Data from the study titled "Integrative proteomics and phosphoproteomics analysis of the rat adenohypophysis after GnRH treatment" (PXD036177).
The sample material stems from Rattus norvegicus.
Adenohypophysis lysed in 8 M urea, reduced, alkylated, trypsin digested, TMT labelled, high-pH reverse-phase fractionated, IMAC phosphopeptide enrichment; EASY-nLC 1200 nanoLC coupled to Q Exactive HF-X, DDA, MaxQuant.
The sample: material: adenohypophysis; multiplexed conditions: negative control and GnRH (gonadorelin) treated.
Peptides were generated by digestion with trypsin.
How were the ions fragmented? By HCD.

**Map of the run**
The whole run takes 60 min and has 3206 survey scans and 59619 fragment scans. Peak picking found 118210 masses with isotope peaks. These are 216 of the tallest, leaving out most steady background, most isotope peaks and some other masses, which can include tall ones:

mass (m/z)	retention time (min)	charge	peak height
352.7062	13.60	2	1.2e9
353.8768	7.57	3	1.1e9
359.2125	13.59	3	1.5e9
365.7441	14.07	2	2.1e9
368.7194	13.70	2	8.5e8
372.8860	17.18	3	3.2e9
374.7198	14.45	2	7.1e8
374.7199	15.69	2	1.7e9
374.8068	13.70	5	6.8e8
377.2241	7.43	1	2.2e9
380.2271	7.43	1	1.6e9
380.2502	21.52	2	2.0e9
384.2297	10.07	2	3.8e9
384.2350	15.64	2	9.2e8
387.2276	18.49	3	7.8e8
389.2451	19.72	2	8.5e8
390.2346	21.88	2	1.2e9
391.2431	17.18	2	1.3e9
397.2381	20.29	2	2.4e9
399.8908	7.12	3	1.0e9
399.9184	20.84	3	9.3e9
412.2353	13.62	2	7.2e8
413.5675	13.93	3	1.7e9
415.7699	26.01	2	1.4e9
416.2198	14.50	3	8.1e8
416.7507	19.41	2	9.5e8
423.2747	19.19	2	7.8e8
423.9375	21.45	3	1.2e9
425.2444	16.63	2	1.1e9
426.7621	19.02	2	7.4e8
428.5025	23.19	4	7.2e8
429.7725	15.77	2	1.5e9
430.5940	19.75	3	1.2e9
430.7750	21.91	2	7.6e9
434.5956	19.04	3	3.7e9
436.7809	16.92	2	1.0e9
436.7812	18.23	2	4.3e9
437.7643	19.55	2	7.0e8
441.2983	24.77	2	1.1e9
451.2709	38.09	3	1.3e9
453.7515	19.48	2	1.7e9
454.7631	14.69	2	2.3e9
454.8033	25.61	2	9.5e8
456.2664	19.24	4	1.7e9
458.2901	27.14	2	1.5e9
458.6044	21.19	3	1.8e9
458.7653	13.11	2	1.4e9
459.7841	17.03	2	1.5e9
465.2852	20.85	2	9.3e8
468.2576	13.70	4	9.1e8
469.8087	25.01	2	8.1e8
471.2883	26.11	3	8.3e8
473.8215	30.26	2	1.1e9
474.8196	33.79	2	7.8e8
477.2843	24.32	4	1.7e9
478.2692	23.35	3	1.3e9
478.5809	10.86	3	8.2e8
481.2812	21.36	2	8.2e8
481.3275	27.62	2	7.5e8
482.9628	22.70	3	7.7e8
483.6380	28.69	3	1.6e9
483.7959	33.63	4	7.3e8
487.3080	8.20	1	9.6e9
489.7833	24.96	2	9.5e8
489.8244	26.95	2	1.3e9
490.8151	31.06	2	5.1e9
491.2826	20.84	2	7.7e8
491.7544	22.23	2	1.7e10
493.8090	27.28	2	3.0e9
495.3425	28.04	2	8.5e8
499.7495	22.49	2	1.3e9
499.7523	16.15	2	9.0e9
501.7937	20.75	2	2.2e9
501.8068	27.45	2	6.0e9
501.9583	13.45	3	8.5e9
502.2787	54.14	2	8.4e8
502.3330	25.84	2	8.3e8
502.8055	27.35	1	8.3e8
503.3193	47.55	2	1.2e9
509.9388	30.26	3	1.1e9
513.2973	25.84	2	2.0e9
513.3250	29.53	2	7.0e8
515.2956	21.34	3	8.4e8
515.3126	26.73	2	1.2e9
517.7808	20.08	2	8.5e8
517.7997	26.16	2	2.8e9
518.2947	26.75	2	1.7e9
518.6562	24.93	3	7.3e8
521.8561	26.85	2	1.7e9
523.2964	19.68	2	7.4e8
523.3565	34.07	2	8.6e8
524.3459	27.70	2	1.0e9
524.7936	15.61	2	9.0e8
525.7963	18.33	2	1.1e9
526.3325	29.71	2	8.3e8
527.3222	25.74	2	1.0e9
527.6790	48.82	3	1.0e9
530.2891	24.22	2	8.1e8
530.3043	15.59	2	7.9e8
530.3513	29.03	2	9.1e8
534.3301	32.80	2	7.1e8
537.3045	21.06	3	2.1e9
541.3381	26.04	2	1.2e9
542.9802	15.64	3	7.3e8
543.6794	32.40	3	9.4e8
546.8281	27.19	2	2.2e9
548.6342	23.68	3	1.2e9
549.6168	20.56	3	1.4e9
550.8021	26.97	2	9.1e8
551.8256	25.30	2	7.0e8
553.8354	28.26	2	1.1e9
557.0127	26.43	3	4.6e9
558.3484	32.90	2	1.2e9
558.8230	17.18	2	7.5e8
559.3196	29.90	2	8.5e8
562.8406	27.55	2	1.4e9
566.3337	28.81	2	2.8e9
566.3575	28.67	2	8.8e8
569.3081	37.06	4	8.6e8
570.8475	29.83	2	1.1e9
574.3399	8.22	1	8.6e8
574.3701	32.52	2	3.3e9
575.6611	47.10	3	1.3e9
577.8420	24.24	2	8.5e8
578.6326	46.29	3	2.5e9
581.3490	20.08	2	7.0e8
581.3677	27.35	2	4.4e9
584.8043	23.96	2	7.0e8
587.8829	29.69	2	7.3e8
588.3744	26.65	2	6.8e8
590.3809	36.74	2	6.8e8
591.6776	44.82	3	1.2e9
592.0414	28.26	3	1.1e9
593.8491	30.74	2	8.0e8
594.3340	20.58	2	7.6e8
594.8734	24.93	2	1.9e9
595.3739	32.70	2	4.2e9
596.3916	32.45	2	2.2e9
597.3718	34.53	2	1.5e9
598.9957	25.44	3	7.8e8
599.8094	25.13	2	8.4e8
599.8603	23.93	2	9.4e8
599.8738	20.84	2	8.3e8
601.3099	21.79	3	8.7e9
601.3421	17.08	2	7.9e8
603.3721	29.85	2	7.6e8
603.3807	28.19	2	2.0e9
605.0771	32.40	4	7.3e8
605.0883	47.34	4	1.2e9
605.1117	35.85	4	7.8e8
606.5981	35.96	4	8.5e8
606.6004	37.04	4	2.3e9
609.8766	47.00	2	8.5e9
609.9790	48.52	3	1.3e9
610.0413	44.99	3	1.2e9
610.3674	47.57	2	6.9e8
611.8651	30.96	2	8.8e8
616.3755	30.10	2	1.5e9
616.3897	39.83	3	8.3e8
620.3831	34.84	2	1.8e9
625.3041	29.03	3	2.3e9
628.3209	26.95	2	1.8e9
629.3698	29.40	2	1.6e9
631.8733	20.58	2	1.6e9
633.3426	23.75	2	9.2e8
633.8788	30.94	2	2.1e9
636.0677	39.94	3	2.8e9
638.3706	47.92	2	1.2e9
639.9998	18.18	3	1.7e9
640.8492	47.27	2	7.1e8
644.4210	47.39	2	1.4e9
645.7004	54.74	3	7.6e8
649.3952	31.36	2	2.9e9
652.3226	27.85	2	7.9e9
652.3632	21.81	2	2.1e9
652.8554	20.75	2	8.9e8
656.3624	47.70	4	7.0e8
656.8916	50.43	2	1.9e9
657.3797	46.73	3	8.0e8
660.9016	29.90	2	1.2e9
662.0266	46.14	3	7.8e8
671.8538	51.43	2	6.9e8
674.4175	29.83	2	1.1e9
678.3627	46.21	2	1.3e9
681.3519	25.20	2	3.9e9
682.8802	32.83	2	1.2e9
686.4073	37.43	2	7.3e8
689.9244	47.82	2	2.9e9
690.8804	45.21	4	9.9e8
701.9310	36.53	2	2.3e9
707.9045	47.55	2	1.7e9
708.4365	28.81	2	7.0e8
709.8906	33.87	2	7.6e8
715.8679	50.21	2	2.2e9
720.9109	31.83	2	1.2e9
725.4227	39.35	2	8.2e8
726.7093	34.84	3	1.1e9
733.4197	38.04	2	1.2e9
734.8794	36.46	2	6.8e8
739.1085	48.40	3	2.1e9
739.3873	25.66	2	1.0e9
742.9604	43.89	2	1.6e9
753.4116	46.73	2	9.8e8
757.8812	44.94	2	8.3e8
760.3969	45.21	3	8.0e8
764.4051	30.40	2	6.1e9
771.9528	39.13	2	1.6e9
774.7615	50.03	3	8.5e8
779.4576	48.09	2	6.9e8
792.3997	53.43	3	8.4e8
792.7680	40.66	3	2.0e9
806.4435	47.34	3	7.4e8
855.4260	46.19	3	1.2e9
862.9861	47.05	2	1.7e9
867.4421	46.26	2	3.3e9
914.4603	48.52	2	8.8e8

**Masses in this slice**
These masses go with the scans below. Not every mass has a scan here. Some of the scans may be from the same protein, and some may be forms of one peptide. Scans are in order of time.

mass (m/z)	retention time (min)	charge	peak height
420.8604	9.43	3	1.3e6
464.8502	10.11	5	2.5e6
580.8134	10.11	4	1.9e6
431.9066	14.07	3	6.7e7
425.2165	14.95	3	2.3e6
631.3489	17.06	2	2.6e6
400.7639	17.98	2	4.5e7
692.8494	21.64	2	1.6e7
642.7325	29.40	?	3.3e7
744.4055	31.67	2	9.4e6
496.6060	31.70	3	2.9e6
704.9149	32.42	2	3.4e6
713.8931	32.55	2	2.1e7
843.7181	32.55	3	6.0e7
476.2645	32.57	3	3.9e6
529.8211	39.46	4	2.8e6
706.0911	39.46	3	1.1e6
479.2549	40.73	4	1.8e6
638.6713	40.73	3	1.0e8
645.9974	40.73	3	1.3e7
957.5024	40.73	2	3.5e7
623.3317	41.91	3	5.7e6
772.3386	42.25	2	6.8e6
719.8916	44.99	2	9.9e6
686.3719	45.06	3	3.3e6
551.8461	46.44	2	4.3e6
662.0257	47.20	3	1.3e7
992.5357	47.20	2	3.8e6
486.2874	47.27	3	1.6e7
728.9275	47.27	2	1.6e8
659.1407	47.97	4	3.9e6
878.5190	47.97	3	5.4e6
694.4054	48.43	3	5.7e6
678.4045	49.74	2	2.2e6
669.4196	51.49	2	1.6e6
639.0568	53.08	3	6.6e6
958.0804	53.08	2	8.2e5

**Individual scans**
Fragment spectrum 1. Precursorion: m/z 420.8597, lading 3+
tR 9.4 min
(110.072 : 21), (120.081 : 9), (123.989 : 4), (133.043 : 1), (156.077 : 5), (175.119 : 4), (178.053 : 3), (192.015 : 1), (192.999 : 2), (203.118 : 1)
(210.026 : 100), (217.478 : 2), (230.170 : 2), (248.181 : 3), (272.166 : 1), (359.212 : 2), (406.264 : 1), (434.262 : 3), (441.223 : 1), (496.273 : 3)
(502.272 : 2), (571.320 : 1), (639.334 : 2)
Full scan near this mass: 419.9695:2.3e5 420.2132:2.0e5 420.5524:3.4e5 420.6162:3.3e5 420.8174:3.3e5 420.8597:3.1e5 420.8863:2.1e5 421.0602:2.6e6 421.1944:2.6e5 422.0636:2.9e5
Annotation:
- y1+ +H, 156.077
- b2+ +(+229.16)-GF, 434.262
- b3+ +H, 571.320
- a2+, 406.264
- H immonium, 110.072
- F immonium, 120.081
- C(cam) immonium, 133.043
- whole tag, 230.170
Ranking: {"(+229.16)-GFHC(+57.02)ESSAH": "45%"}
Source protein: Eukaryotic translation initiation factor 3 subunit B (Eif3b, Q4G061), if the peptide is right

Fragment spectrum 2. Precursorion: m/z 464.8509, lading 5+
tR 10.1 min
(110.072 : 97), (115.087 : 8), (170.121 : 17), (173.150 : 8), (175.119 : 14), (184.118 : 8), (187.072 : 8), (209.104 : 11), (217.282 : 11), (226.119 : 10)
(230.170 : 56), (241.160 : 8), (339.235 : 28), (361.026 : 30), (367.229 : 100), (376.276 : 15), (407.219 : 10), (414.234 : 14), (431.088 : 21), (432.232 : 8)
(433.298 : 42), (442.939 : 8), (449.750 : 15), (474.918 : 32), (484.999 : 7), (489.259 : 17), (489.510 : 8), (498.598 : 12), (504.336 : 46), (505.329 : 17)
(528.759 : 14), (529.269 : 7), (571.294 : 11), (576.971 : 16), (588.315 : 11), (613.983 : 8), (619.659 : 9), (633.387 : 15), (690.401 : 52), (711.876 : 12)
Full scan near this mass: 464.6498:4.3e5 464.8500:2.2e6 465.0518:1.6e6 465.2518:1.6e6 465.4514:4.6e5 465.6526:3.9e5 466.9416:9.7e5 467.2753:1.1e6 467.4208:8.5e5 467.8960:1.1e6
Annotation:
- y1+ +K(+229.16), 376.276
- y2+ +G, 433.298
- y3+ +A, 504.336
- y5+ +GE, 690.401
- y6++ +H, 414.234
- y7++ +A, 449.750
- y10++ +GAD, 571.294
- y13+++ +DK(+229.16)D, 576.971
- y14+++ +Q, 619.659
- b1+ +(+229.16)-H, 367.229
- b1++, 184.118
- b9++, 711.876
- b9+++, 474.918
- b10+++ +A, 498.598
- a1+, 339.235
- int(AD), 187.072
- int(AH), 209.104
- int(PQ), 226.119
- H immonium, 110.072
- whole tag, 230.170
Ranking: {"(+229.16)-HPQDK(+229.16)DGADAHGEAGK(+229.16)": "99%"}
Source protein: Ubiquitin carboxyl-terminal hydrolase MINDY-1 (Mindy1, Q5BJQ2)

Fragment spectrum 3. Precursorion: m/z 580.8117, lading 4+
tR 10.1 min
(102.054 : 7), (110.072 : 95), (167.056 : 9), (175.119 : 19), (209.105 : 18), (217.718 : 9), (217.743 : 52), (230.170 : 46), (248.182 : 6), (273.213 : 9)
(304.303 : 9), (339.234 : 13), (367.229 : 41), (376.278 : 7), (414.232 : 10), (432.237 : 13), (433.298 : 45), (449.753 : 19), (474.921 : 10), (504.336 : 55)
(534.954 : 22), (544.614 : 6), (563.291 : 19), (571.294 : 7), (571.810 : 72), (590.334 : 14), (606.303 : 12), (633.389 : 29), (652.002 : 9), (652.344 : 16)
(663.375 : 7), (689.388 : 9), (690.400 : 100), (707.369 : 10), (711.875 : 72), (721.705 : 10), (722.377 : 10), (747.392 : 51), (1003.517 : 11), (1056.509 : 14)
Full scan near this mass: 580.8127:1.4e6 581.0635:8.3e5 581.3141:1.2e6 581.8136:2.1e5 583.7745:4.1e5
The same neutral mass as scan 2, in a different charge state and at about the same time. Shared peaks include scan 2's b9+++, y1+, y2+, y3+, y5+, y6++, y7++ and y10++.
Annotation:
- y1+ +K(+229.16), 376.278
- y2+ +G, 433.298
- y3+ +A, 504.336
- y4+ +E, 633.389
- y5+ +G, 690.400
- y6++ +H, 414.232
- y7++ +A, 449.753
- y10++ +GAD, 571.294
- y15+++, 652.002
- b1+ +(+229.16)-H, 367.229
- b4+ +PQD, 707.369
- b6++ +K(+229.16)D, 590.334
- b9++ +GAD, 711.875
- b9+++, 474.921
- b10++ +A, 747.392
- b12+++ +HG, 563.291
- b13+++ +E, 606.303
- a1+, 339.234
- int(AH), 209.105
- E immonium, 102.054
- H immonium, 110.072
- whole tag, 230.170
Ranking: {"(+229.16)-HPQDK(+229.16)DGADAHGEAGK(+229.16)": "99%"}
Source protein: Ubiquitin carboxyl-terminal hydrolase MINDY-1 (Mindy1, Q5BJQ2)

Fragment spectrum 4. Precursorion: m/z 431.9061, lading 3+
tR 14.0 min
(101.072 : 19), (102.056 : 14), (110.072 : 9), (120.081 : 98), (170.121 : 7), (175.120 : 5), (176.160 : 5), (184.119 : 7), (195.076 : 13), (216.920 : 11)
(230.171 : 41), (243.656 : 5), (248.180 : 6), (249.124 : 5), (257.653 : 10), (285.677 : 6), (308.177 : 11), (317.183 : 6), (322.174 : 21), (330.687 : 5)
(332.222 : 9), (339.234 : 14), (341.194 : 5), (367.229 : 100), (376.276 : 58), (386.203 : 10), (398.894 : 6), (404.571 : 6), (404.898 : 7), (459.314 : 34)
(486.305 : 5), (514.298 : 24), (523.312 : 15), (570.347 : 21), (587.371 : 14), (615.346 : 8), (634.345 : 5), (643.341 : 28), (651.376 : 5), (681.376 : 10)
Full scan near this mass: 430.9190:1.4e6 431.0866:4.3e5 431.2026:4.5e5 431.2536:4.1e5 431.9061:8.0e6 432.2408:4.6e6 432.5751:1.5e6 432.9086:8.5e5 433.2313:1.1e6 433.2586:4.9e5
Annotation:
- y1+ +K(+229.16), 376.276
- y2+ +M(+15.99), 523.312
- y3++ +H, 330.687
- b4+, 634.345
- b5++ +H, 386.203
- y2-CH4SO+, 459.314
- y3-NH3+, 643.341
- y3-NH3++, 322.174
- b4-CH4SO+, 570.347
- H immonium, 110.072
- whole tag, 230.171
Ranking: {"(+229.16)-M(+15.99)AVSHM(+15.99)K(+229.16)": "45%"}
Source protein: Aryl hydrocarbon receptor nuclear translocator (Arnt, P41739) (or a close relative), if the peptide is right

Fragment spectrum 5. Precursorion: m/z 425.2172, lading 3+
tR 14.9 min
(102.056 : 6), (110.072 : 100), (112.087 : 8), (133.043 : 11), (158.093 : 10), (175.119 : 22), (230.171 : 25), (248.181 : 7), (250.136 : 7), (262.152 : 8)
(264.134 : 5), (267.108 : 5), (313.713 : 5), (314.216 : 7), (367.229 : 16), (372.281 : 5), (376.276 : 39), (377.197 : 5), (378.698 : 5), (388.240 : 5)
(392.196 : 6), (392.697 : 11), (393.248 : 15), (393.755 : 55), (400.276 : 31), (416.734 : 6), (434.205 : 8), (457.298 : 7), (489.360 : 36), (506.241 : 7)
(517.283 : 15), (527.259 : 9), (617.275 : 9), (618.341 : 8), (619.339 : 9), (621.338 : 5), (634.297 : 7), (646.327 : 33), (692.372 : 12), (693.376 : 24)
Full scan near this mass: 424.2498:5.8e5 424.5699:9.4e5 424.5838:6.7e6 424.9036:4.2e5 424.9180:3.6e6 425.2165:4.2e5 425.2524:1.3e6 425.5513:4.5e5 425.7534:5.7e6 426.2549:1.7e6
Annotation:
- y1+ +R, 175.119
- y3+ +AM, 377.197
- y4+ +E, 506.241
- y5+ +Q, 634.297
- b1+ +(+229.16)-H, 367.229
- b2+ +C(+57.02), 527.259
- b2++, 264.134
- y1-NH3+, 158.093
- y5-NH3+, 617.275
- E immonium, 102.056
- H immonium, 110.072
- R-NH3 immonium, 112.087
- C(cam) immonium, 133.043
- whole tag, 230.171
Ranking: {"(+229.16)-HC(+57.02)LQEAMR": "99%"}
Source protein: Ring finger protein 213 (Rnf213, A0A8I6AKP6)

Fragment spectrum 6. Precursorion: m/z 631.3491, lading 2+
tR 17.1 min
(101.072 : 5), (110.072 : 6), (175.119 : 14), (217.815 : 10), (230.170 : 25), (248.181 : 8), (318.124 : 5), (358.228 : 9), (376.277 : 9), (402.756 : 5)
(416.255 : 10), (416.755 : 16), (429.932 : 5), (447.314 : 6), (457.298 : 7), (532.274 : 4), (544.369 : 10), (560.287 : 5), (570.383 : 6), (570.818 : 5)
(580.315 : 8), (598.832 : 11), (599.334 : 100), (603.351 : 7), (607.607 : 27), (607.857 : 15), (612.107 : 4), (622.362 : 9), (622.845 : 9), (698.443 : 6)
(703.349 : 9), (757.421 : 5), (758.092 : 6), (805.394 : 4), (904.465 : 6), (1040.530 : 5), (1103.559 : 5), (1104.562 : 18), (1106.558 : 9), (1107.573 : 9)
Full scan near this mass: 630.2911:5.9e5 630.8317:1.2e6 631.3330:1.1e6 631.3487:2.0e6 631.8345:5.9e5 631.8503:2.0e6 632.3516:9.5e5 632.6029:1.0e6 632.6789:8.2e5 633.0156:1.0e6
Annotation:
- y1+ +R, 175.119
- y6+, 805.394
- y7+ +V, 904.465
- b1+ +(+229.16)-Q, 358.228
- b2+ +V, 457.298
- b3+ +L, 570.383
- b4+ +Q, 698.443
- y2-NH3+, 318.124
- p-NH3++, 622.845
- Q immonium, 101.072
- whole tag, 230.170
Ranking: {"(+229.16)-QVLQTQC(+57.02)R": "99%"}
Source protein: Gse1 coiled-coil protein (Gse1, A0A8I6AG34)

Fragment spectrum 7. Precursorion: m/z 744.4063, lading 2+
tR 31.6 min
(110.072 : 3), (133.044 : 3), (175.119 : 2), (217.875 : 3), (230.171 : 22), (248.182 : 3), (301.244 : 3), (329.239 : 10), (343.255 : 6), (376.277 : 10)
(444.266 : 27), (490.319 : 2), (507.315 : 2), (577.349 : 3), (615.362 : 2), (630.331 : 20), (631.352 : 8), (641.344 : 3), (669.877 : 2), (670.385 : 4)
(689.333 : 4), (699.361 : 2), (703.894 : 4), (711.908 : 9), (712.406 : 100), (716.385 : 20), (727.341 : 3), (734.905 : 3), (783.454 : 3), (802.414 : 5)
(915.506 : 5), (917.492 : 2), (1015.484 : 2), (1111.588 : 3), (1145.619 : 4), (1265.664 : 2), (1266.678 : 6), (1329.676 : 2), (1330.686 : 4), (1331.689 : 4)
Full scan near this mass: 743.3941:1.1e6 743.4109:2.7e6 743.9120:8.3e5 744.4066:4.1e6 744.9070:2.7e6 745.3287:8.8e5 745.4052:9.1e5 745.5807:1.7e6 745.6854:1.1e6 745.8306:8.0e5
Annotation:
- y1+ +K(+229.16), 376.277
- y2+ +M, 507.315
- y3+ +Y, 670.385
- y4+ +L, 783.454
- y7+ +AQE, 1111.588
- b4-CH4SO+, 641.344
- b6-CH4SO+, 917.492
- p-CH4SO++, 712.406
- whole tag, 230.171
Ranking: {"(+229.16)-M(+15.99)AQELYMK(+229.16)": "90%"}
Source protein: Eukaryotic translation initiation factor 3 subunit B (Eif3b, Q4G061)

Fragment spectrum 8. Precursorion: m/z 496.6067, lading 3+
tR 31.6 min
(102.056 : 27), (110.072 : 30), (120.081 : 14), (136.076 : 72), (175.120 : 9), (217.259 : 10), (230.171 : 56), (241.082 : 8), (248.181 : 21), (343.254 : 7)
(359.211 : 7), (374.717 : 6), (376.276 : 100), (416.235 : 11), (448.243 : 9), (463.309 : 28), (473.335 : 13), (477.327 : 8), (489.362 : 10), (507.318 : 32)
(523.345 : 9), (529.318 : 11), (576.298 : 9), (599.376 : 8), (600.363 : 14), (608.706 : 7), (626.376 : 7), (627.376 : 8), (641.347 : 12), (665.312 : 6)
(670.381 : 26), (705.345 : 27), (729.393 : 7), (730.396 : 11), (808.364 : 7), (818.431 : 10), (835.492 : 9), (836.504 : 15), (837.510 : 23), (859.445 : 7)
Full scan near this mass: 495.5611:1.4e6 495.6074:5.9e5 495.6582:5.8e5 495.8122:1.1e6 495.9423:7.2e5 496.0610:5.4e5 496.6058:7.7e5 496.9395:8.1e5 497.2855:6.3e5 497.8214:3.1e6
The same neutral mass as scan 7, in a different charge state and at about the same time. Shared peaks include that scan's y1+, y2+ and y3+.
Annotation:
- y1+ +K(+229.16), 376.276
- y2+ +M, 507.318
- y3+ +Y, 670.381
- b2+ +(+229.16)-M(+15.99)A, 448.243
- b3+ +Q, 576.298
- b4+ +E, 705.345
- b5+ +L, 818.431
- b4-CH4SO+, 641.347
- E immonium, 102.056
- Y immonium, 136.076
- whole tag, 230.171
Ranking: {"(+229.16)-M(+15.99)AQELYMK(+229.16)": "99%"}
Source protein: Eukaryotic translation initiation factor 3 subunit B (Eif3b, Q4G061)

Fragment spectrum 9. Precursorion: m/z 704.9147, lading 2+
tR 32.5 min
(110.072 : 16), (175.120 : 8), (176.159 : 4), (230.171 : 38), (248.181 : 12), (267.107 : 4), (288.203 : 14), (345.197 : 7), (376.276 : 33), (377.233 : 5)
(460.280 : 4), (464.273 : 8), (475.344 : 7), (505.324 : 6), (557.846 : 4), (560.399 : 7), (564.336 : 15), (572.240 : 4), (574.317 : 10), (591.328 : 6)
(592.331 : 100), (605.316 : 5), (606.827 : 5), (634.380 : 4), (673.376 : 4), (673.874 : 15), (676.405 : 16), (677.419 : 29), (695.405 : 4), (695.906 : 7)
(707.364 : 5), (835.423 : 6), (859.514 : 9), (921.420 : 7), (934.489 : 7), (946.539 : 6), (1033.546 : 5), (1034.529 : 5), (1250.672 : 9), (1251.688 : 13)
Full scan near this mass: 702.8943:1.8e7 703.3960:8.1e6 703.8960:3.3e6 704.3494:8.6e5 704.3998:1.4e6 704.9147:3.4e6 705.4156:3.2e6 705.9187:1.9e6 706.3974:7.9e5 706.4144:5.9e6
Annotation:
- y1+ +K(+229.16), 376.276
- y2+ +V, 475.344
- b1+ +(+229.16)-D, 345.197
- b4+ +SFQ, 707.364
- b5+ +Q, 835.423
- b6+ +V, 934.489
- b7+ +V, 1033.546
- p-H2O++, 695.906
- whole tag, 230.171
Ranking: {"(+229.16)-DSFQQVVK(+229.16)": "99%"}
Source protein: Aryl hydrocarbon receptor nuclear translocator (Arnt, P41739)

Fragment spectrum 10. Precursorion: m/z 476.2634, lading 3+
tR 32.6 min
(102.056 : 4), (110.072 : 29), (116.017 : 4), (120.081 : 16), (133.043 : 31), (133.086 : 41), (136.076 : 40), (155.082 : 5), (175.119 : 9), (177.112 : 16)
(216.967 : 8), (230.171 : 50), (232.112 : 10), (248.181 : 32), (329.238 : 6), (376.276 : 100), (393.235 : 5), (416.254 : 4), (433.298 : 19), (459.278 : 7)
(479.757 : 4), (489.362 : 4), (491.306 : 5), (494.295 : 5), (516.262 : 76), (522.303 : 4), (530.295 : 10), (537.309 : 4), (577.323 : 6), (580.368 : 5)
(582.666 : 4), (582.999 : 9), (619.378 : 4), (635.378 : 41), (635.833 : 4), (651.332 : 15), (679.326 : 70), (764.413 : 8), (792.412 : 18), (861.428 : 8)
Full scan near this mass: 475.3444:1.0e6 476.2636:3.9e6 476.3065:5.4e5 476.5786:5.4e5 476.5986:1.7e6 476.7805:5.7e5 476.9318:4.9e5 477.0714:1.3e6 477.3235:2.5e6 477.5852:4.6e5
Annotation:
- y1+ +K(+229.16), 376.276
- y3+ +C(+57.02)V, 635.378
- b3+ +(+229.16)-NGD, 516.262
- b4+ +Y, 679.326
- b5+ +L, 792.412
- a4+, 651.332
- a5+, 764.413
- C(cam) immonium, 133.043
- Y immonium, 136.076
- whole tag, 230.171
Ranking: {"(+229.16)-NGDYLC(+57.02)VK(+229.16)": "90%"}
Source protein: Eukaryotic translation initiation factor 3 subunit B (Eif3b, Q4G061)

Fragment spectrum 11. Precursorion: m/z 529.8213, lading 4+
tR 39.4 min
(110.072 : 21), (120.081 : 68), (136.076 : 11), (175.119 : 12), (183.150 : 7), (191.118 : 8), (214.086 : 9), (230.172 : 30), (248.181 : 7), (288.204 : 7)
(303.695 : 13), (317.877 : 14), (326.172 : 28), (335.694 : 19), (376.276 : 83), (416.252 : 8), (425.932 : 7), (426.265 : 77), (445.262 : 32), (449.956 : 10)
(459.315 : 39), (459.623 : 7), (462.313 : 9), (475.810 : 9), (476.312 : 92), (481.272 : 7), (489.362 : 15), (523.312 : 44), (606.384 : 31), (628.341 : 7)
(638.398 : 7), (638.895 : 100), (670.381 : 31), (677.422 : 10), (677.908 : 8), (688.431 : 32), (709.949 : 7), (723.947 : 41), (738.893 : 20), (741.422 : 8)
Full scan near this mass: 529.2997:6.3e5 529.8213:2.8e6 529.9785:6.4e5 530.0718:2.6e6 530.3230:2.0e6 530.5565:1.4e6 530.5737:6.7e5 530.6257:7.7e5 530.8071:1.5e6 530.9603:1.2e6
Annotation:
- y1+ +K(+229.16), 376.276
- y2+ +M(+15.99), 523.312
- y3+ +F, 670.381
- y3++, 335.694
- y4+ +A, 741.422
- b3+ +(+229.16)-GHG, 481.272
- b5++ +LK(+229.16), 476.312
- b5+++, 317.877
- b8++ +PLD, 638.895
- b8+++, 426.265
- b9++ +V, 688.431
- b10++ +A, 723.947
- y2-CH4SO+, 459.315
- y3-CH4SO+, 606.384
- y3-CH4SO++, 303.695
- y4-CH4SO+, 677.422
- int(PLD), 326.172
- H immonium, 110.072
- F immonium, 120.081
- whole tag, 230.172
Ranking: {"(+229.16)-GHGLK(+229.16)PLDVAFM(+15.99)K(+229.16)": "99%"}
Source protein: Septin-2 (Septin2, Q91Y81)

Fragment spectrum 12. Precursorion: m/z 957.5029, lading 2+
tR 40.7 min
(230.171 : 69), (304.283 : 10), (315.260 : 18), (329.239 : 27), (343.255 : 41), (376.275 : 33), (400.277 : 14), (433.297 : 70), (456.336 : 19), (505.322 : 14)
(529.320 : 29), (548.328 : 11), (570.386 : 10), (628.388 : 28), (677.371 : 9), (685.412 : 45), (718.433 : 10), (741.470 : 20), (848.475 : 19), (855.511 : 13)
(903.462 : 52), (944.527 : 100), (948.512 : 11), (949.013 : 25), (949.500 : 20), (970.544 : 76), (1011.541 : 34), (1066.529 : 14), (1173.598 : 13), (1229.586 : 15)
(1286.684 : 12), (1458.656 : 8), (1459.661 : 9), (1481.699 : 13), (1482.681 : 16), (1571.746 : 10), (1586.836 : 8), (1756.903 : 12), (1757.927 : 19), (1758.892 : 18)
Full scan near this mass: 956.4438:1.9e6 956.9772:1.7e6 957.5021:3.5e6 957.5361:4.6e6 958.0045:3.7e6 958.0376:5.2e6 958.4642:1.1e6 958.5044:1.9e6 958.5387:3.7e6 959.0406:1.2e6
Annotation:
- y1+ +K(+229.16), 376.275
- y2+ +G, 433.297
- y3+ +D, 548.328
- y4+ +E, 677.371
- y6+ +PE, 903.462
- y7+ +Y, 1066.529
- y8+ +Y, 1229.586
- y10+ +ND, 1458.656
- y11+ +I, 1571.746
- b1+ +(+229.16)-I, 343.255
- b2+ +I, 456.336
- b3+ +N, 570.386
- b4+ +D, 685.412
- b5+ +Y, 848.475
- b6+ +Y, 1011.541
- b10+, 1481.699
- a1+, 315.260
- p-H2O++, 948.512
- whole tag, 230.171
- p-H2O++ isotope, 949.013
- y10+ isotope, 1459.661
Ranking: {"(+229.16)-IINDYYPEEDGK(+229.16)": "99%"}
Source protein: Eukaryotic translation initiation factor 3 subunit B (Eif3b, Q4G061)
Probable co-eluting peptide: (+229.16)-VAEVLNDPENVEK(+229.16) (2+, m/z 957.54): b2+ 400.277, y2+ 505.322, b3+ 529.320, b4+ 628.388, y4+ 718.433, b5+ 741.470, b6+ 855.511, y6+ 944.527, b7+ 970.544, y8+ 1173.598, y9+ 1286.684

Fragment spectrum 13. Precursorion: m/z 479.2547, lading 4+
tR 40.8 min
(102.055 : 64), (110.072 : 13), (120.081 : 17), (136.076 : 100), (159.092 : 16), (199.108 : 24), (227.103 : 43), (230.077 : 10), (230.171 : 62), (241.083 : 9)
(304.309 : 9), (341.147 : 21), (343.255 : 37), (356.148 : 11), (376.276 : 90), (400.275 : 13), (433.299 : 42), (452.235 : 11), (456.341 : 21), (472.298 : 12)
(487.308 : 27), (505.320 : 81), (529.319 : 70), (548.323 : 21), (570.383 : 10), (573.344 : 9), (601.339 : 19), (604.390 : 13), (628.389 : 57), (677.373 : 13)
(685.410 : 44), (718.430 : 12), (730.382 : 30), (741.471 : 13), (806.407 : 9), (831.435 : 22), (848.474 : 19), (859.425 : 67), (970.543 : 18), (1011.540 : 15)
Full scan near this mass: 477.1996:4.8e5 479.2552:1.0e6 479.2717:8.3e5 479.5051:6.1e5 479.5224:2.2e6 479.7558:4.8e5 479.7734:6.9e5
The same neutral mass as scan 12, at another charge and at about the same time. Recurring here: scan 12's b3+, b4+, b5+, b6+, y1+, y2+, y3+ and y4+.
Annotation:
- y1+ +K(+229.16), 376.276
- y2+ +G, 433.299
- y3+ +D, 548.323
- y4+ +E, 677.373
- y5+ +E, 806.407
- y6++ +P, 452.235
- b1+ +(+229.16)-I, 343.255
- b2+ +I, 456.341
- b3+ +N, 570.383
- b4+ +D, 685.410
- b5+ +Y, 848.474
- b6+ +Y, 1011.540
- int(PEE), 356.148
- E immonium, 102.055
- Y immonium, 136.076
- whole tag, 230.171
Ranking: {"(+229.16)-IINDYYPEEDGK(+229.16)": "99%"}
Source protein: Eukaryotic translation initiation factor 3 subunit B (Eif3b, Q4G061)
Probable co-eluting peptide: (+229.16)-VAEVLNDPENVEK(+229.16) (4+, m/z 479.27): b2+ 400.275, y2+ 505.320, b3+ 529.319, y3+ 604.390, b4+ 628.389, y4+ 718.430, b5+ 741.471, b7+ 970.543

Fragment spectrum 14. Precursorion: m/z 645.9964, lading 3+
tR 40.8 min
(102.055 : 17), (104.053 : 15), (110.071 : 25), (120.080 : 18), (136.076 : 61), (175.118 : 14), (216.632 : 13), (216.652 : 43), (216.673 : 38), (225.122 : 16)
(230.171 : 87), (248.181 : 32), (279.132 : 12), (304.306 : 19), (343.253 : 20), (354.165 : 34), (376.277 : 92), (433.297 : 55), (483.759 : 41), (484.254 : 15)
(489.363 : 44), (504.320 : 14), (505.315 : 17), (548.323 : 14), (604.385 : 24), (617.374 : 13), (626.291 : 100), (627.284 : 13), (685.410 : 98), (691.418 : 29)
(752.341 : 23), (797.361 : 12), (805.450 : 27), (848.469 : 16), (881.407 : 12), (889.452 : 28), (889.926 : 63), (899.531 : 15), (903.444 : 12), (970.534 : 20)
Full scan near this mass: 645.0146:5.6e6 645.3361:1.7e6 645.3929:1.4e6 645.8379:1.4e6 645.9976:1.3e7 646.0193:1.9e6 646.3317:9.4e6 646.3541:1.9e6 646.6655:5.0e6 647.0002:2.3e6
Compared with scan 12, this peptide measures about 21.98 Da heavier. Recurring here: scan 12's b1+, b4+, b5+, y1+, y2+ and y3+.
Annotation:
- y1+ +K(+229.16), 376.277
- y2+ +G, 433.297
- y3+ +D, 548.323
- y8++, 626.291
- y11++ +IND, 797.361
- b1+ +(+229.16)-I, 343.253
- b4+ +IND, 685.410
- b5+ +Y, 848.469
- E immonium, 102.055
- Y immonium, 136.076
- whole tag, 230.171
Ranking: {"(+229.16)-IINDYYPEEDGK(+229.16) with a sodium ion in place of a proton (+21.982 Da); the site is not settled": "90%"}
Source protein: Eukaryotic translation initiation factor 3 subunit B (Eif3b, Q4G061)

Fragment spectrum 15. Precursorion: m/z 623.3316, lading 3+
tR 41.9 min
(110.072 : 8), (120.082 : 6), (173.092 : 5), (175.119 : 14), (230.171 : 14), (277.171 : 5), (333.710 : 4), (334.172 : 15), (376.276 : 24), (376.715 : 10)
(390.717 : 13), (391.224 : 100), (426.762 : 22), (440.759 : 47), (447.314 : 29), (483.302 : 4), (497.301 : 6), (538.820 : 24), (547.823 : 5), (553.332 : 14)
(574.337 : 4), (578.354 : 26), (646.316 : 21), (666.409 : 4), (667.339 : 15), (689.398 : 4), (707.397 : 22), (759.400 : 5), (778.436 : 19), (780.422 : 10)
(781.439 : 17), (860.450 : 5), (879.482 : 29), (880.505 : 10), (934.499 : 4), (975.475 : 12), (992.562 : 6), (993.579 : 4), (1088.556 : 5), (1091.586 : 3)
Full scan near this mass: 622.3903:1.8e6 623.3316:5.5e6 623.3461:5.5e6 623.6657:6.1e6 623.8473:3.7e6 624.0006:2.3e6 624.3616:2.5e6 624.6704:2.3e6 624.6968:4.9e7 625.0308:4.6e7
Annotation:
- y1+ +R, 175.119
- y6+, 646.316
- y7+ +L, 759.400
- y8+ +T, 860.450
- y9+ +D, 975.475
- y10+ +I, 1088.556
- b4+, 667.339
- b4++, 334.172
- b5+ +I, 780.422
- b5++, 390.717
- H immonium, 110.072
- whole tag, 230.171
Ranking: {"(+229.16)-HGENIIDTLGAEVDR": "99%"}
Source protein: Proton-coupled zinc antiporter SLC30A9, mitochondrial (Slc30a9, A0A8I5ZUD8)

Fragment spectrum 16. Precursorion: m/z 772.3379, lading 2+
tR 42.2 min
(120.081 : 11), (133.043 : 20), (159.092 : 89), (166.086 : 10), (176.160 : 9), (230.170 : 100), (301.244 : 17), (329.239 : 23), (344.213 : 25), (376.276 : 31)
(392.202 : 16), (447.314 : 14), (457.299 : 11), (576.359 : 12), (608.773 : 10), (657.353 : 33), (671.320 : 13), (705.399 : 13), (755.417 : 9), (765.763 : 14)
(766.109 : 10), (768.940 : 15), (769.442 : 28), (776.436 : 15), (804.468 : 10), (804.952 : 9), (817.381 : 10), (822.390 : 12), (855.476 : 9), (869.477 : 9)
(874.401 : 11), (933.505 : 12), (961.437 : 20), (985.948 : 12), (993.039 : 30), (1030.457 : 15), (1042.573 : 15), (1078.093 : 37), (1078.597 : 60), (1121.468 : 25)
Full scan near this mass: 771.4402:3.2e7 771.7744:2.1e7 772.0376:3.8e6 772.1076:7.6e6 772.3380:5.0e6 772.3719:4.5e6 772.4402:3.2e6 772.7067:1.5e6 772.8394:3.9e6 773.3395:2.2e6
Annotation:
- y1+ +F, 166.086
- b1+ +(+229.16)-N, 344.213
- b4+ +QGQ, 657.353
- b5+ +C(+57.02), 817.381
- b6+ +G, 874.401
- b7+ +S, 961.437
- b8+ +C(+57.02), 1121.468
- F immonium, 120.081
- C(cam) immonium, 133.043
- W immonium, 159.092
- whole tag, 230.170
Ranking: {"(+229.16)-NQGQC(+57.02)GSC(+57.02)WAF": "99%"}
Source protein: Procathepsin L (Ctsl, P07154) (or a close relative)

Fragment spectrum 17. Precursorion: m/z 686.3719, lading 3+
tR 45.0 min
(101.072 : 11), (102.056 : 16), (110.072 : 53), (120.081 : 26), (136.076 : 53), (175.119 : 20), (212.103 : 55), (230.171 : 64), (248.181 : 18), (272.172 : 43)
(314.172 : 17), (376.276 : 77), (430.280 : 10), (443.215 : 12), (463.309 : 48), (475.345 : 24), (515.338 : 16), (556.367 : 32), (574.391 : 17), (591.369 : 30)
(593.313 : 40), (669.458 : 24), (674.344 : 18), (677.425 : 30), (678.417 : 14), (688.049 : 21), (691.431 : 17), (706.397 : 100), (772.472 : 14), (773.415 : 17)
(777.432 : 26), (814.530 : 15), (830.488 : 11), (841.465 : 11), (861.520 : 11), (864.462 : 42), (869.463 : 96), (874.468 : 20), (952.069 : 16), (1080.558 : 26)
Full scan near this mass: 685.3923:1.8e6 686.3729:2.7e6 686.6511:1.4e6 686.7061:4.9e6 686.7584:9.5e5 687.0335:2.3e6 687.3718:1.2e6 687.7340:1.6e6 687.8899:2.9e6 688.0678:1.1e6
Annotation:
- y1+ +K(+229.16), 376.276
- y2+ +S, 463.309
- y3+ +Q, 591.369
- y5+ +AD, 777.432
- y6+ +S, 864.462
- b3+ +(+229.16)-FSE, 593.313
- b4+ +I, 706.397
- b5+ +Y, 869.463
- b7+ +PN, 1080.558
- a5+, 841.465
- int(PN), 212.103
- Q immonium, 101.072
- E immonium, 102.056
- F immonium, 120.081
- Y immonium, 136.076
- whole tag, 230.171
Ranking: {"(+229.16)-FSEIYPNISADQSK(+229.16)": "99%"}
Source protein: Aryl hydrocarbon receptor nuclear translocator (Arnt, P41739)
Probable co-eluting peptide: (+229.16)-GVGIISEGNETVEDIAAR (3+, m/z 687.04): y1+ 175.119, y4+ 430.280, b4+ 556.367, y6+ 674.344, y7+ 773.415, y8+ 874.468

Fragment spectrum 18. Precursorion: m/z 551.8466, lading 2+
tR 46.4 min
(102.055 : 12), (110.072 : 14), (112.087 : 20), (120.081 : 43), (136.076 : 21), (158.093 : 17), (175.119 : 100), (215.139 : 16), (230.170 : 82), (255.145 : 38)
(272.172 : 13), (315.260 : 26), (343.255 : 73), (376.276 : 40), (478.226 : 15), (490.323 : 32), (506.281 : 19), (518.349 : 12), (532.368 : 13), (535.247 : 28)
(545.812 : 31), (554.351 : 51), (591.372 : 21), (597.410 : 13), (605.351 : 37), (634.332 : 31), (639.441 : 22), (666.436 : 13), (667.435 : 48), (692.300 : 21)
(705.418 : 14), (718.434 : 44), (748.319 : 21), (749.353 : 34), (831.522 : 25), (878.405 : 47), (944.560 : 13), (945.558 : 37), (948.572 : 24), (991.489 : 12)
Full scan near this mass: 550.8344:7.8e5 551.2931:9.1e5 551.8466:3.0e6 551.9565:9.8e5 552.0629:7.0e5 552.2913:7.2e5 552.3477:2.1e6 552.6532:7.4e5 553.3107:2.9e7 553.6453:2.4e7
Annotation:
- y1+ +R, 175.119
- y2+ +P, 272.172
- y5+ +VIL, 597.410
- b2+ +(+229.16)-FE, 506.281
- b3+ +V, 605.351
- b4+ +I, 718.434
- b5+ +L, 831.522
- y1-NH3+, 158.093
- y2-NH3+, 255.145
- E immonium, 102.055
- R-NH3 immonium, 112.087
- F immonium, 120.081
- whole tag, 230.170
Ranking: {"(+229.16)-FEVILPR": "98%"}
Source protein: Ring finger protein 213 (Rnf213, A0A8I6AKP6)

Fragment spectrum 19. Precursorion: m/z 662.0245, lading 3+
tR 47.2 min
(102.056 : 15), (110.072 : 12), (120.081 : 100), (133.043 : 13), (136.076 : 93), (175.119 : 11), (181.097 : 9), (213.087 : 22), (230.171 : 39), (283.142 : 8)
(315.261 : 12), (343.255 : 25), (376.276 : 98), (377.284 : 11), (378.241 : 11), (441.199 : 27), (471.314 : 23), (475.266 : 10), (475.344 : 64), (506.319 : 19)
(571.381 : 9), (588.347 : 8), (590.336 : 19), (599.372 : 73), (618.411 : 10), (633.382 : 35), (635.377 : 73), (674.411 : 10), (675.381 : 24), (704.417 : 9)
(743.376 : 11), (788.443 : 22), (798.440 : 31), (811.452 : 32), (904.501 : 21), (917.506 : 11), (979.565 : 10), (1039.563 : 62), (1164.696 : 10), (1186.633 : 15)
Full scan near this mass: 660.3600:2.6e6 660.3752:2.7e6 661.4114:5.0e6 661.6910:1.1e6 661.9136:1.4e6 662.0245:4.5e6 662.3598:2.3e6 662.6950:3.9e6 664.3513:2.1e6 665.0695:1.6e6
Annotation:
- y1+ +K(+229.16), 376.276
- y2+ +V, 475.344
- y3+ +C(+57.02), 635.377
- y4+ +Y, 798.440
- b1+ +(+229.16)-I, 343.255
- b2+ +Q, 471.314
- b3+ +Q, 599.372
- b5+ +PD, 811.452
- b7+ +LD, 1039.563
- b8+ +F, 1186.633
- a1+, 315.261
- a3+, 571.381
- int(PD), 213.087
- int(PDLD), 441.199
- F immonium, 120.081
- C(cam) immonium, 133.043
- Y immonium, 136.076
- whole tag, 230.171
Ranking: {"(+229.16)-IQQPDLDFYC(+57.02)VK(+229.16)": "99%"}
Source protein: Ubiquitin carboxyl-terminal hydrolase MINDY-1 (Mindy1, Q5BJQ2)

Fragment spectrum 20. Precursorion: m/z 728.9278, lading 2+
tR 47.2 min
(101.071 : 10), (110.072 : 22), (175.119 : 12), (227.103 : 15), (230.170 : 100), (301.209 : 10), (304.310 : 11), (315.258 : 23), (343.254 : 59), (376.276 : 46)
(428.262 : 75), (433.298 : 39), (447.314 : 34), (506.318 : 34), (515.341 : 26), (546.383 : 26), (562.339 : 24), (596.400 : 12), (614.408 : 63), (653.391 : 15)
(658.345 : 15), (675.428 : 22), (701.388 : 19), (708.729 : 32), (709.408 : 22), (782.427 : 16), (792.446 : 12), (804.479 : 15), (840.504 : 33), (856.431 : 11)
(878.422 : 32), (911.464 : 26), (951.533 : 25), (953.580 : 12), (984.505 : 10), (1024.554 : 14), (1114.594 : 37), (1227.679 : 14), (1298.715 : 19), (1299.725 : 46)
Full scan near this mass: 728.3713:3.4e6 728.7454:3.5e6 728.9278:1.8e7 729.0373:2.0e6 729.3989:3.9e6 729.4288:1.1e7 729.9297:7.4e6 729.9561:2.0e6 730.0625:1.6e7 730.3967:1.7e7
Annotation:
- y1+ +K(+229.16), 376.276
- y2+ +G, 433.298
- y3+ +L, 546.383
- y4+ +E, 675.428
- y5+ +E, 804.479
- y6+ +F, 951.533
- y7+ +Y, 1114.594
- b1+ +(+229.16)-L, 343.254
- b2+ +Y, 506.318
- b3+ +F, 653.391
- b4+ +E, 782.427
- b5+ +E, 911.464
- b6+ +L, 1024.554
- a1+, 315.258
- whole tag, 230.170
Ranking: {"(+229.16)-LYFEELGK(+229.16)": "99%"}
Source protein: Polypeptide N-acetylgalactosaminyltransferase (Galnt2, D3ZFD2)

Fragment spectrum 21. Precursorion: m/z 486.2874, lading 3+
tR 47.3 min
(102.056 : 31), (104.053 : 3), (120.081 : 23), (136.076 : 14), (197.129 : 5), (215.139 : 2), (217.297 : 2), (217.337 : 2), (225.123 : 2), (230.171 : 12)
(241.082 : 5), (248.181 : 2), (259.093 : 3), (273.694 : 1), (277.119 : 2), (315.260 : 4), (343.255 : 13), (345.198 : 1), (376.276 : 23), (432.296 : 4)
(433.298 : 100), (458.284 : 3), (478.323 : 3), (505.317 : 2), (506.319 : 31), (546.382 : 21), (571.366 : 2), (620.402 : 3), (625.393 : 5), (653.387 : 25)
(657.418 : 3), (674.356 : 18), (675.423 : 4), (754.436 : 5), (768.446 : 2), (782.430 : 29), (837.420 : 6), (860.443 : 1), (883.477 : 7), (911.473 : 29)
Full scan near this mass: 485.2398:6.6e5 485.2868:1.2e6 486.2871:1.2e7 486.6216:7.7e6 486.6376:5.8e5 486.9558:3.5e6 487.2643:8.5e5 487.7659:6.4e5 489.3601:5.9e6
Same neutral mass as scan 20, at another charge and at about the same time. Recurring here: that scan's b2+, b3+, b4+, b5+, y1+, y2+, y3+ and y4+.
Annotation:
- y1+ +K(+229.16), 376.276
- y2+ +G, 433.298
- y3+ +L, 546.382
- y3++, 273.694
- y4+ +E, 675.423
- b1+ +(+229.16)-L, 343.255
- b2+ +Y, 506.319
- b3+ +F, 653.387
- b4+ +E, 782.430
- b5+ +E, 911.473
- y4-H2O+, 657.418
- a1+, 315.260
- a2+, 478.323
- a3+, 625.393
- a4+, 754.436
- a5+, 883.477
- int(EE-H2O), 241.082
- int(EE), 259.093
- int(FE), 277.119
- E immonium, 102.056
- F immonium, 120.081
- Y immonium, 136.076
- whole tag, 230.171
Ranking: {"(+229.16)-LYFEELGK(+229.16)": "99%"}
Source protein: Polypeptide N-acetylgalactosaminyltransferase (Galnt2, D3ZFD2)

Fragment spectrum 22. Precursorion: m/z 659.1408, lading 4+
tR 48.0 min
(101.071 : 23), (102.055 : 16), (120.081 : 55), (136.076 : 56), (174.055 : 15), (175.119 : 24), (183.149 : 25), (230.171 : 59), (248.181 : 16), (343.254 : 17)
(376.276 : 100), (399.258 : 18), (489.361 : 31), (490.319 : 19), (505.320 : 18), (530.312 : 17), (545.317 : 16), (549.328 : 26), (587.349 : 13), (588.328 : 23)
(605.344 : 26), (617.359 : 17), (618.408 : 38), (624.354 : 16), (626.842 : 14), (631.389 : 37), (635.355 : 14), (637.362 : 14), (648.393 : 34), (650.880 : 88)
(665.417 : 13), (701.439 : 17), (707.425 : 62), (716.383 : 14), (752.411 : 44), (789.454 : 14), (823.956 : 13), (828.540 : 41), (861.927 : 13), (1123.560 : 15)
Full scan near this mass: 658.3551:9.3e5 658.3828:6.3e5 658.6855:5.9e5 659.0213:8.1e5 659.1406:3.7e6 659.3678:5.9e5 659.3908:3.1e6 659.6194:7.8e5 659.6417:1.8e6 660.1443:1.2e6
Annotation:
- y1+ +K(+229.16), 376.276
- y2+ +L, 489.361
- y3+ +E, 618.408
- y5+ +PL, 828.540
- b5++, 530.312
- b7++ +LQ, 650.880
- b8++ +L, 707.425
- Q immonium, 101.071
- E immonium, 102.055
- Y immonium, 136.076
- whole tag, 230.171
Ranking: {"(+229.16)-K(+229.16)LDEDLQLYQTPLELK(+229.16)": "90%"}
Source protein: Nuclear pore complex protein Nup98-Nup96 (Nup98, P49793)

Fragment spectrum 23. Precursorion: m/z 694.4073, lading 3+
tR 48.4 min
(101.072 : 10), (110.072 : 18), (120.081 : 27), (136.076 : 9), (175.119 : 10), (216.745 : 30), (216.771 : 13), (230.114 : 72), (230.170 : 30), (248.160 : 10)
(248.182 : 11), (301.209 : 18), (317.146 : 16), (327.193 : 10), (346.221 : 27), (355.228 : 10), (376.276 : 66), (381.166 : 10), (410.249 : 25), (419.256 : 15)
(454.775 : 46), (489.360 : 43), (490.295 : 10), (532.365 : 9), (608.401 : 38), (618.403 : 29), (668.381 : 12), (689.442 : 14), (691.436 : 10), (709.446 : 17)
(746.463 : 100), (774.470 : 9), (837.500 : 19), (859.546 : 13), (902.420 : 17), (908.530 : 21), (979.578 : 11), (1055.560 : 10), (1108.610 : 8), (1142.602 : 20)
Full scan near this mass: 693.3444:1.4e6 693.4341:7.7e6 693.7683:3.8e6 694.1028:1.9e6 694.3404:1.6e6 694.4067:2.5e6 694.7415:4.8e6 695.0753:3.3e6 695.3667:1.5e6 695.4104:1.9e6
Annotation:
- y1+ +K(+229.16), 376.276
- y2+ +L, 489.360
- y3+ +E, 618.403
- y4+ +A, 689.442
- y5+ +G, 746.463
- y6+ +I, 859.546
- b1+ +(+229.16)-A, 301.209
- b4+ +PPL, 608.401
- b5+ +T, 709.446
- b6+ +Q, 837.500
- b8+ +AA, 979.578
- b5-H2O+, 691.436
- int(TQ), 230.114
- Q immonium, 101.072
- whole tag, 230.170
Ranking: {"(+229.16)-APPLTQAAENIGAELK(+229.16)": "99%"}
Source protein: Proton-coupled zinc antiporter SLC30A9, mitochondrial (Slc30a9, A0A8I5ZUD8)

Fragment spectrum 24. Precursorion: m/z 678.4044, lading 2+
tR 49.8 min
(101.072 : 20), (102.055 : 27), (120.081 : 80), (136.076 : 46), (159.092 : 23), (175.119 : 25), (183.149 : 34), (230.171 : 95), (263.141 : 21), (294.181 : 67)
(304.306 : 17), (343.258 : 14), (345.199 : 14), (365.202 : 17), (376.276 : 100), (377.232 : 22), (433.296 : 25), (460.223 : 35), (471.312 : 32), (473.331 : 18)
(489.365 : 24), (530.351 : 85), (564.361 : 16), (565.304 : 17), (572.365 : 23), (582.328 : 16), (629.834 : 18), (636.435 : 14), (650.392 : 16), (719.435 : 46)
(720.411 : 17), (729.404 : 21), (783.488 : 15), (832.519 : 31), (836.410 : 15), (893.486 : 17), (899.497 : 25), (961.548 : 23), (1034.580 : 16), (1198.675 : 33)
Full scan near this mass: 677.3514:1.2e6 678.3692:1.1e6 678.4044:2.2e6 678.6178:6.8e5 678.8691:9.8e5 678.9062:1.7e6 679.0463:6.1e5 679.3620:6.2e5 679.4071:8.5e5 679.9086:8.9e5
Annotation:
- y1+ +K(+229.16), 376.276
- y2+ +L, 489.365
- y3+ +F, 636.435
- y4+ +F, 783.488
- b1+ +(+229.16)-D, 345.199
- b2+ +D, 460.223
- F immonium, 120.081
- whole tag, 230.171
Ranking: {"(+229.16)-DDLFFLK(+229.16)": "99%"}
Source protein: Ring finger protein 213 (Rnf213, A0A8I6AKP6)

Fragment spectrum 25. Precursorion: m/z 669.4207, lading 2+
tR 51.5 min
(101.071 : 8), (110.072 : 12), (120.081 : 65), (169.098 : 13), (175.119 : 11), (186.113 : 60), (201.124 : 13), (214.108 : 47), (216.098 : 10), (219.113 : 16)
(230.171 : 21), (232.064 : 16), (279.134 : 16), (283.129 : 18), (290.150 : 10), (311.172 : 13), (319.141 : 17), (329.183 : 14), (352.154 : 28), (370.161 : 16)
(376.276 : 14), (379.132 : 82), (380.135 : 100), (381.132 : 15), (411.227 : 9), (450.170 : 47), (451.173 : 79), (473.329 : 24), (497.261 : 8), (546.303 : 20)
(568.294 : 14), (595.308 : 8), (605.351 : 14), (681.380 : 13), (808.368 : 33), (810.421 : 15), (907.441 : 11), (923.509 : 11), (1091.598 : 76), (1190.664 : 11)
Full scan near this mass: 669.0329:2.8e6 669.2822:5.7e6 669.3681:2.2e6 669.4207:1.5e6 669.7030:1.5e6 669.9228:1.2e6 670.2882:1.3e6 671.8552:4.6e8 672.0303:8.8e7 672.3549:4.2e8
Annotation:
- y1+ +K(+229.16), 376.276
- y2+ +P, 473.329
- b3+ +(+229.16)-FLD, 605.351
- F immonium, 120.081
- whole tag, 230.171
Ranking: {"(+229.16)-FLDIFPK(+229.16)": "90%"}
Source protein: Ring finger protein 213 (Rnf213, A0A8I6AKP6)

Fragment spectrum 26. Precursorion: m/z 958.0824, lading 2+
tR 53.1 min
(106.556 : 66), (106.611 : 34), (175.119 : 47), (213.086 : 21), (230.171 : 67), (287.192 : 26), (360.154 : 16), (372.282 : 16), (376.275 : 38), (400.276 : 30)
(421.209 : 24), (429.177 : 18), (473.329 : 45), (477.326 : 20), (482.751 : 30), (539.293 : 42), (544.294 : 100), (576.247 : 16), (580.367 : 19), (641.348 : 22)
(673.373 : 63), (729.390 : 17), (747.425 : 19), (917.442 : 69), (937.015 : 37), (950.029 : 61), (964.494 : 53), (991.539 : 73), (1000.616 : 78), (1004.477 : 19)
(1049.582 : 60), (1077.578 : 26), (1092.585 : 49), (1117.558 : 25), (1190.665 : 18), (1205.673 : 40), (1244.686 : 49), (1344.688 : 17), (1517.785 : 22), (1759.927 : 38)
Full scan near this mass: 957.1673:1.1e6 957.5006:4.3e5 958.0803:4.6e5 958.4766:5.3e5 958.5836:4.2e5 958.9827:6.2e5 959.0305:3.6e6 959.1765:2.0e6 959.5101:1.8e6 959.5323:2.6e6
Annotation:
- y1+ +K(+229.16), 376.275
- y2+ +P, 473.329
- b4+, 747.425
- whole tag, 230.171
Ranking: {"(+229.16)-LFQEPLMLQIPK(+229.16)": "70%"}
Source protein: Procathepsin L (Ctsl, P07154), if the peptide is right
Probable co-eluting peptide: (+229.16)-GLGTDEDSILNLLTAR (2+, m/z 959.03): y1+ 175.119, b2+ 400.276, b5+ 673.373, b7+ 917.442, y9+ 1000.616, b8+ 1004.477, b9+ 1117.558, y11+ 1244.686, b11+ 1344.688, y14+ 1517.785

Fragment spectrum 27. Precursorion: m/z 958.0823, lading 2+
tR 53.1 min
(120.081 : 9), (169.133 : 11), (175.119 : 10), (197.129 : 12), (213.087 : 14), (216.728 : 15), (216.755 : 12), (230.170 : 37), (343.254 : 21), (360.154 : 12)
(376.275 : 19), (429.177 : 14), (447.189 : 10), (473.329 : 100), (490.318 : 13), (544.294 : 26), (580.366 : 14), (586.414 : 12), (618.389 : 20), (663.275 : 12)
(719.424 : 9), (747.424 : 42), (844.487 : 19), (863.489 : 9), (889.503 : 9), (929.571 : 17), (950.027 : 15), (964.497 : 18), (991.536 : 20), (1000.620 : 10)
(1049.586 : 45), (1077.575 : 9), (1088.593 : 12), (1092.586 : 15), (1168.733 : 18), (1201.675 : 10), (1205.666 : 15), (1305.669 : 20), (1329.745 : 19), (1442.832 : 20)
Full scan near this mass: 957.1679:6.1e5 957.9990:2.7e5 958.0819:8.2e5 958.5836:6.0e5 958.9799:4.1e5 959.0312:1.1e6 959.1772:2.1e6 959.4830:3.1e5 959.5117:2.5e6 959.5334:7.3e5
Annotation:
- y1+ +K(+229.16), 376.275
- y2+ +P, 473.329
- y3+ +I, 586.414
- y8+, 1168.733
- b1+ +(+229.16)-L, 343.254
- b2+ +F, 490.318
- b3+ +Q, 618.389
- b4+ +E, 747.424
- b5+ +P, 844.487
- b7+ +LM, 1088.593
- b8+ +L, 1201.675
- b9+ +Q, 1329.745
- b10+ +I, 1442.832
- a4+, 719.424
- F immonium, 120.081
- whole tag, 230.170
Ranking: {"(+229.16)-LFQEPLMLQIPK(+229.16)": "99%"}
Source protein: Procathepsin L (Ctsl, P07154)

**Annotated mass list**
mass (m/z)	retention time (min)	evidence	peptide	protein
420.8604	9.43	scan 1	(+229.16)-GFHC(+57.02)ESSAH (only a guess)	Eif3b, if the peptide is right
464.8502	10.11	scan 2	(+229.16)-HPQDK(+229.16)DGADAHGEAGK(+229.16)	Mindy1
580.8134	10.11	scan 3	(+229.16)-HPQDK(+229.16)DGADAHGEAGK(+229.16)	Mindy1
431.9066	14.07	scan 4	(+229.16)-M(+15.99)AVSHM(+15.99)K(+229.16) (only a guess)	Arnt (or a close relative), if the peptide is right
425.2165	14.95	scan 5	(+229.16)-HC(+57.02)LQEAMR	Rnf213
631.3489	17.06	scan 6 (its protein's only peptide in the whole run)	(+229.16)-QVLQTQC(+57.02)R	Gse1 (rests on one peptide)
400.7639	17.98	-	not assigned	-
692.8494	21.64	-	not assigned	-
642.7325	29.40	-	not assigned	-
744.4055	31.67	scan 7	(+229.16)-M(+15.99)AQELYMK(+229.16)	Eif3b
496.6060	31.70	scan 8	(+229.16)-M(+15.99)AQELYMK(+229.16)	Eif3b
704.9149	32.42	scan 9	(+229.16)-DSFQQVVK(+229.16)	Arnt
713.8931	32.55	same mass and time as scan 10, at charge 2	(+229.16)-NGDYLC(+57.02)VK(+229.16)	Eif3b
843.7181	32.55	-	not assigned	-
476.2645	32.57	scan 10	(+229.16)-NGDYLC(+57.02)VK(+229.16)	Eif3b
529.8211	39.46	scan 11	(+229.16)-GHGLK(+229.16)PLDVAFM(+15.99)K(+229.16)	Septin2
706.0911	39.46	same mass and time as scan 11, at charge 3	(+229.16)-GHGLK(+229.16)PLDVAFM(+15.99)K(+229.16)	Septin2
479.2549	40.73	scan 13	(+229.16)-IINDYYPEEDGK(+229.16)	Eif3b
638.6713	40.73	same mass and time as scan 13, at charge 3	(+229.16)-IINDYYPEEDGK(+229.16)	Eif3b
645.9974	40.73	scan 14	(+229.16)-IINDYYPEEDGK(+229.16) and a sodium ion in place of a proton (+21.982 Da), position not fixed by the fragments	Eif3b
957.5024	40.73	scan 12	(+229.16)-IINDYYPEEDGK(+229.16)	Eif3b
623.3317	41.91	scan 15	(+229.16)-HGENIIDTLGAEVDR	Slc30a9
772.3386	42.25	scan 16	(+229.16)-NQGQC(+57.02)GSC(+57.02)WAF	Ctsl (or a close relative)
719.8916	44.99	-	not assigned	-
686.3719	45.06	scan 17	(+229.16)-FSEIYPNISADQSK(+229.16)	Arnt
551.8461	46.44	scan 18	(+229.16)-FEVILPR	Rnf213
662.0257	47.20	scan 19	(+229.16)-IQQPDLDFYC(+57.02)VK(+229.16)	Mindy1
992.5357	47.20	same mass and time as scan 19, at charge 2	(+229.16)-IQQPDLDFYC(+57.02)VK(+229.16)	Mindy1
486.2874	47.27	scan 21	(+229.16)-LYFEELGK(+229.16)	Galnt2
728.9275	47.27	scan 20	(+229.16)-LYFEELGK(+229.16)	Galnt2
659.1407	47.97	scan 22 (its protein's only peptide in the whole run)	(+229.16)-K(+229.16)LDEDLQLYQTPLELK(+229.16)	Nup98 (rests on one peptide)
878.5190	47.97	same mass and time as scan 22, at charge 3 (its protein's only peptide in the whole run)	(+229.16)-K(+229.16)LDEDLQLYQTPLELK(+229.16)	Nup98 (rests on one peptide)
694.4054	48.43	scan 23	(+229.16)-APPLTQAAENIGAELK(+229.16)	Slc30a9
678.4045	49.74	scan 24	(+229.16)-DDLFFLK(+229.16)	Rnf213
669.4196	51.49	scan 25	(+229.16)-FLDIFPK(+229.16)	Rnf213
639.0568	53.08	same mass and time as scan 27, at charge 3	(+229.16)-LFQEPLMLQIPK(+229.16)	Ctsl
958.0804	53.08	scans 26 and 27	(+229.16)-LFQEPLMLQIPK(+229.16)	Ctsl

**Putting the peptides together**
- Scans 2, 3 and 19: 2 peptides of Ubiquitin carboxyl-terminal hydrolase MINDY-1 (Mindy1, Q5BJQ2). These scans cover residues 48-63 and 120-131 of its 482 residues.
- Scans 5, 18, 24 and 25: 4 peptides of Ring finger protein 213 (Rnf213, A0A8I6AKP6). These scans cover residues 1130-1136, 1727-1734, 2094-2100 and 4819-4825 of its 5158 residues.
- Scans 7, 8, 10, 12, 13 and 14: 3 peptides of Eukaryotic translation initiation factor 3 subunit B (Eif3b, Q4G061). These scans cover residues 200-211, 505-512 and 746-753 of its 797 residues. Scan 1 may belong here too.
- Scans 9 and 17: 2 peptides of Aryl hydrocarbon receptor nuclear translocator (Arnt, P41739). These scans cover residues 410-417 and 569-582 of its 800 residues. Scan 4 may belong here too.
- Scans 15 and 23: 2 peptides of Proton-coupled zinc antiporter SLC30A9, mitochondrial (Slc30a9, A0A8I5ZUD8). These scans cover residues 84-99 and 533-547 of its 567 residues.
- Scans 16 and 27: 2 peptides of Procathepsin L (Ctsl, P07154). These scans cover residues 105-116 and 131-141 of its 334 residues. 1 of the peptides could also come from a close relative. Scan 26 may belong here too.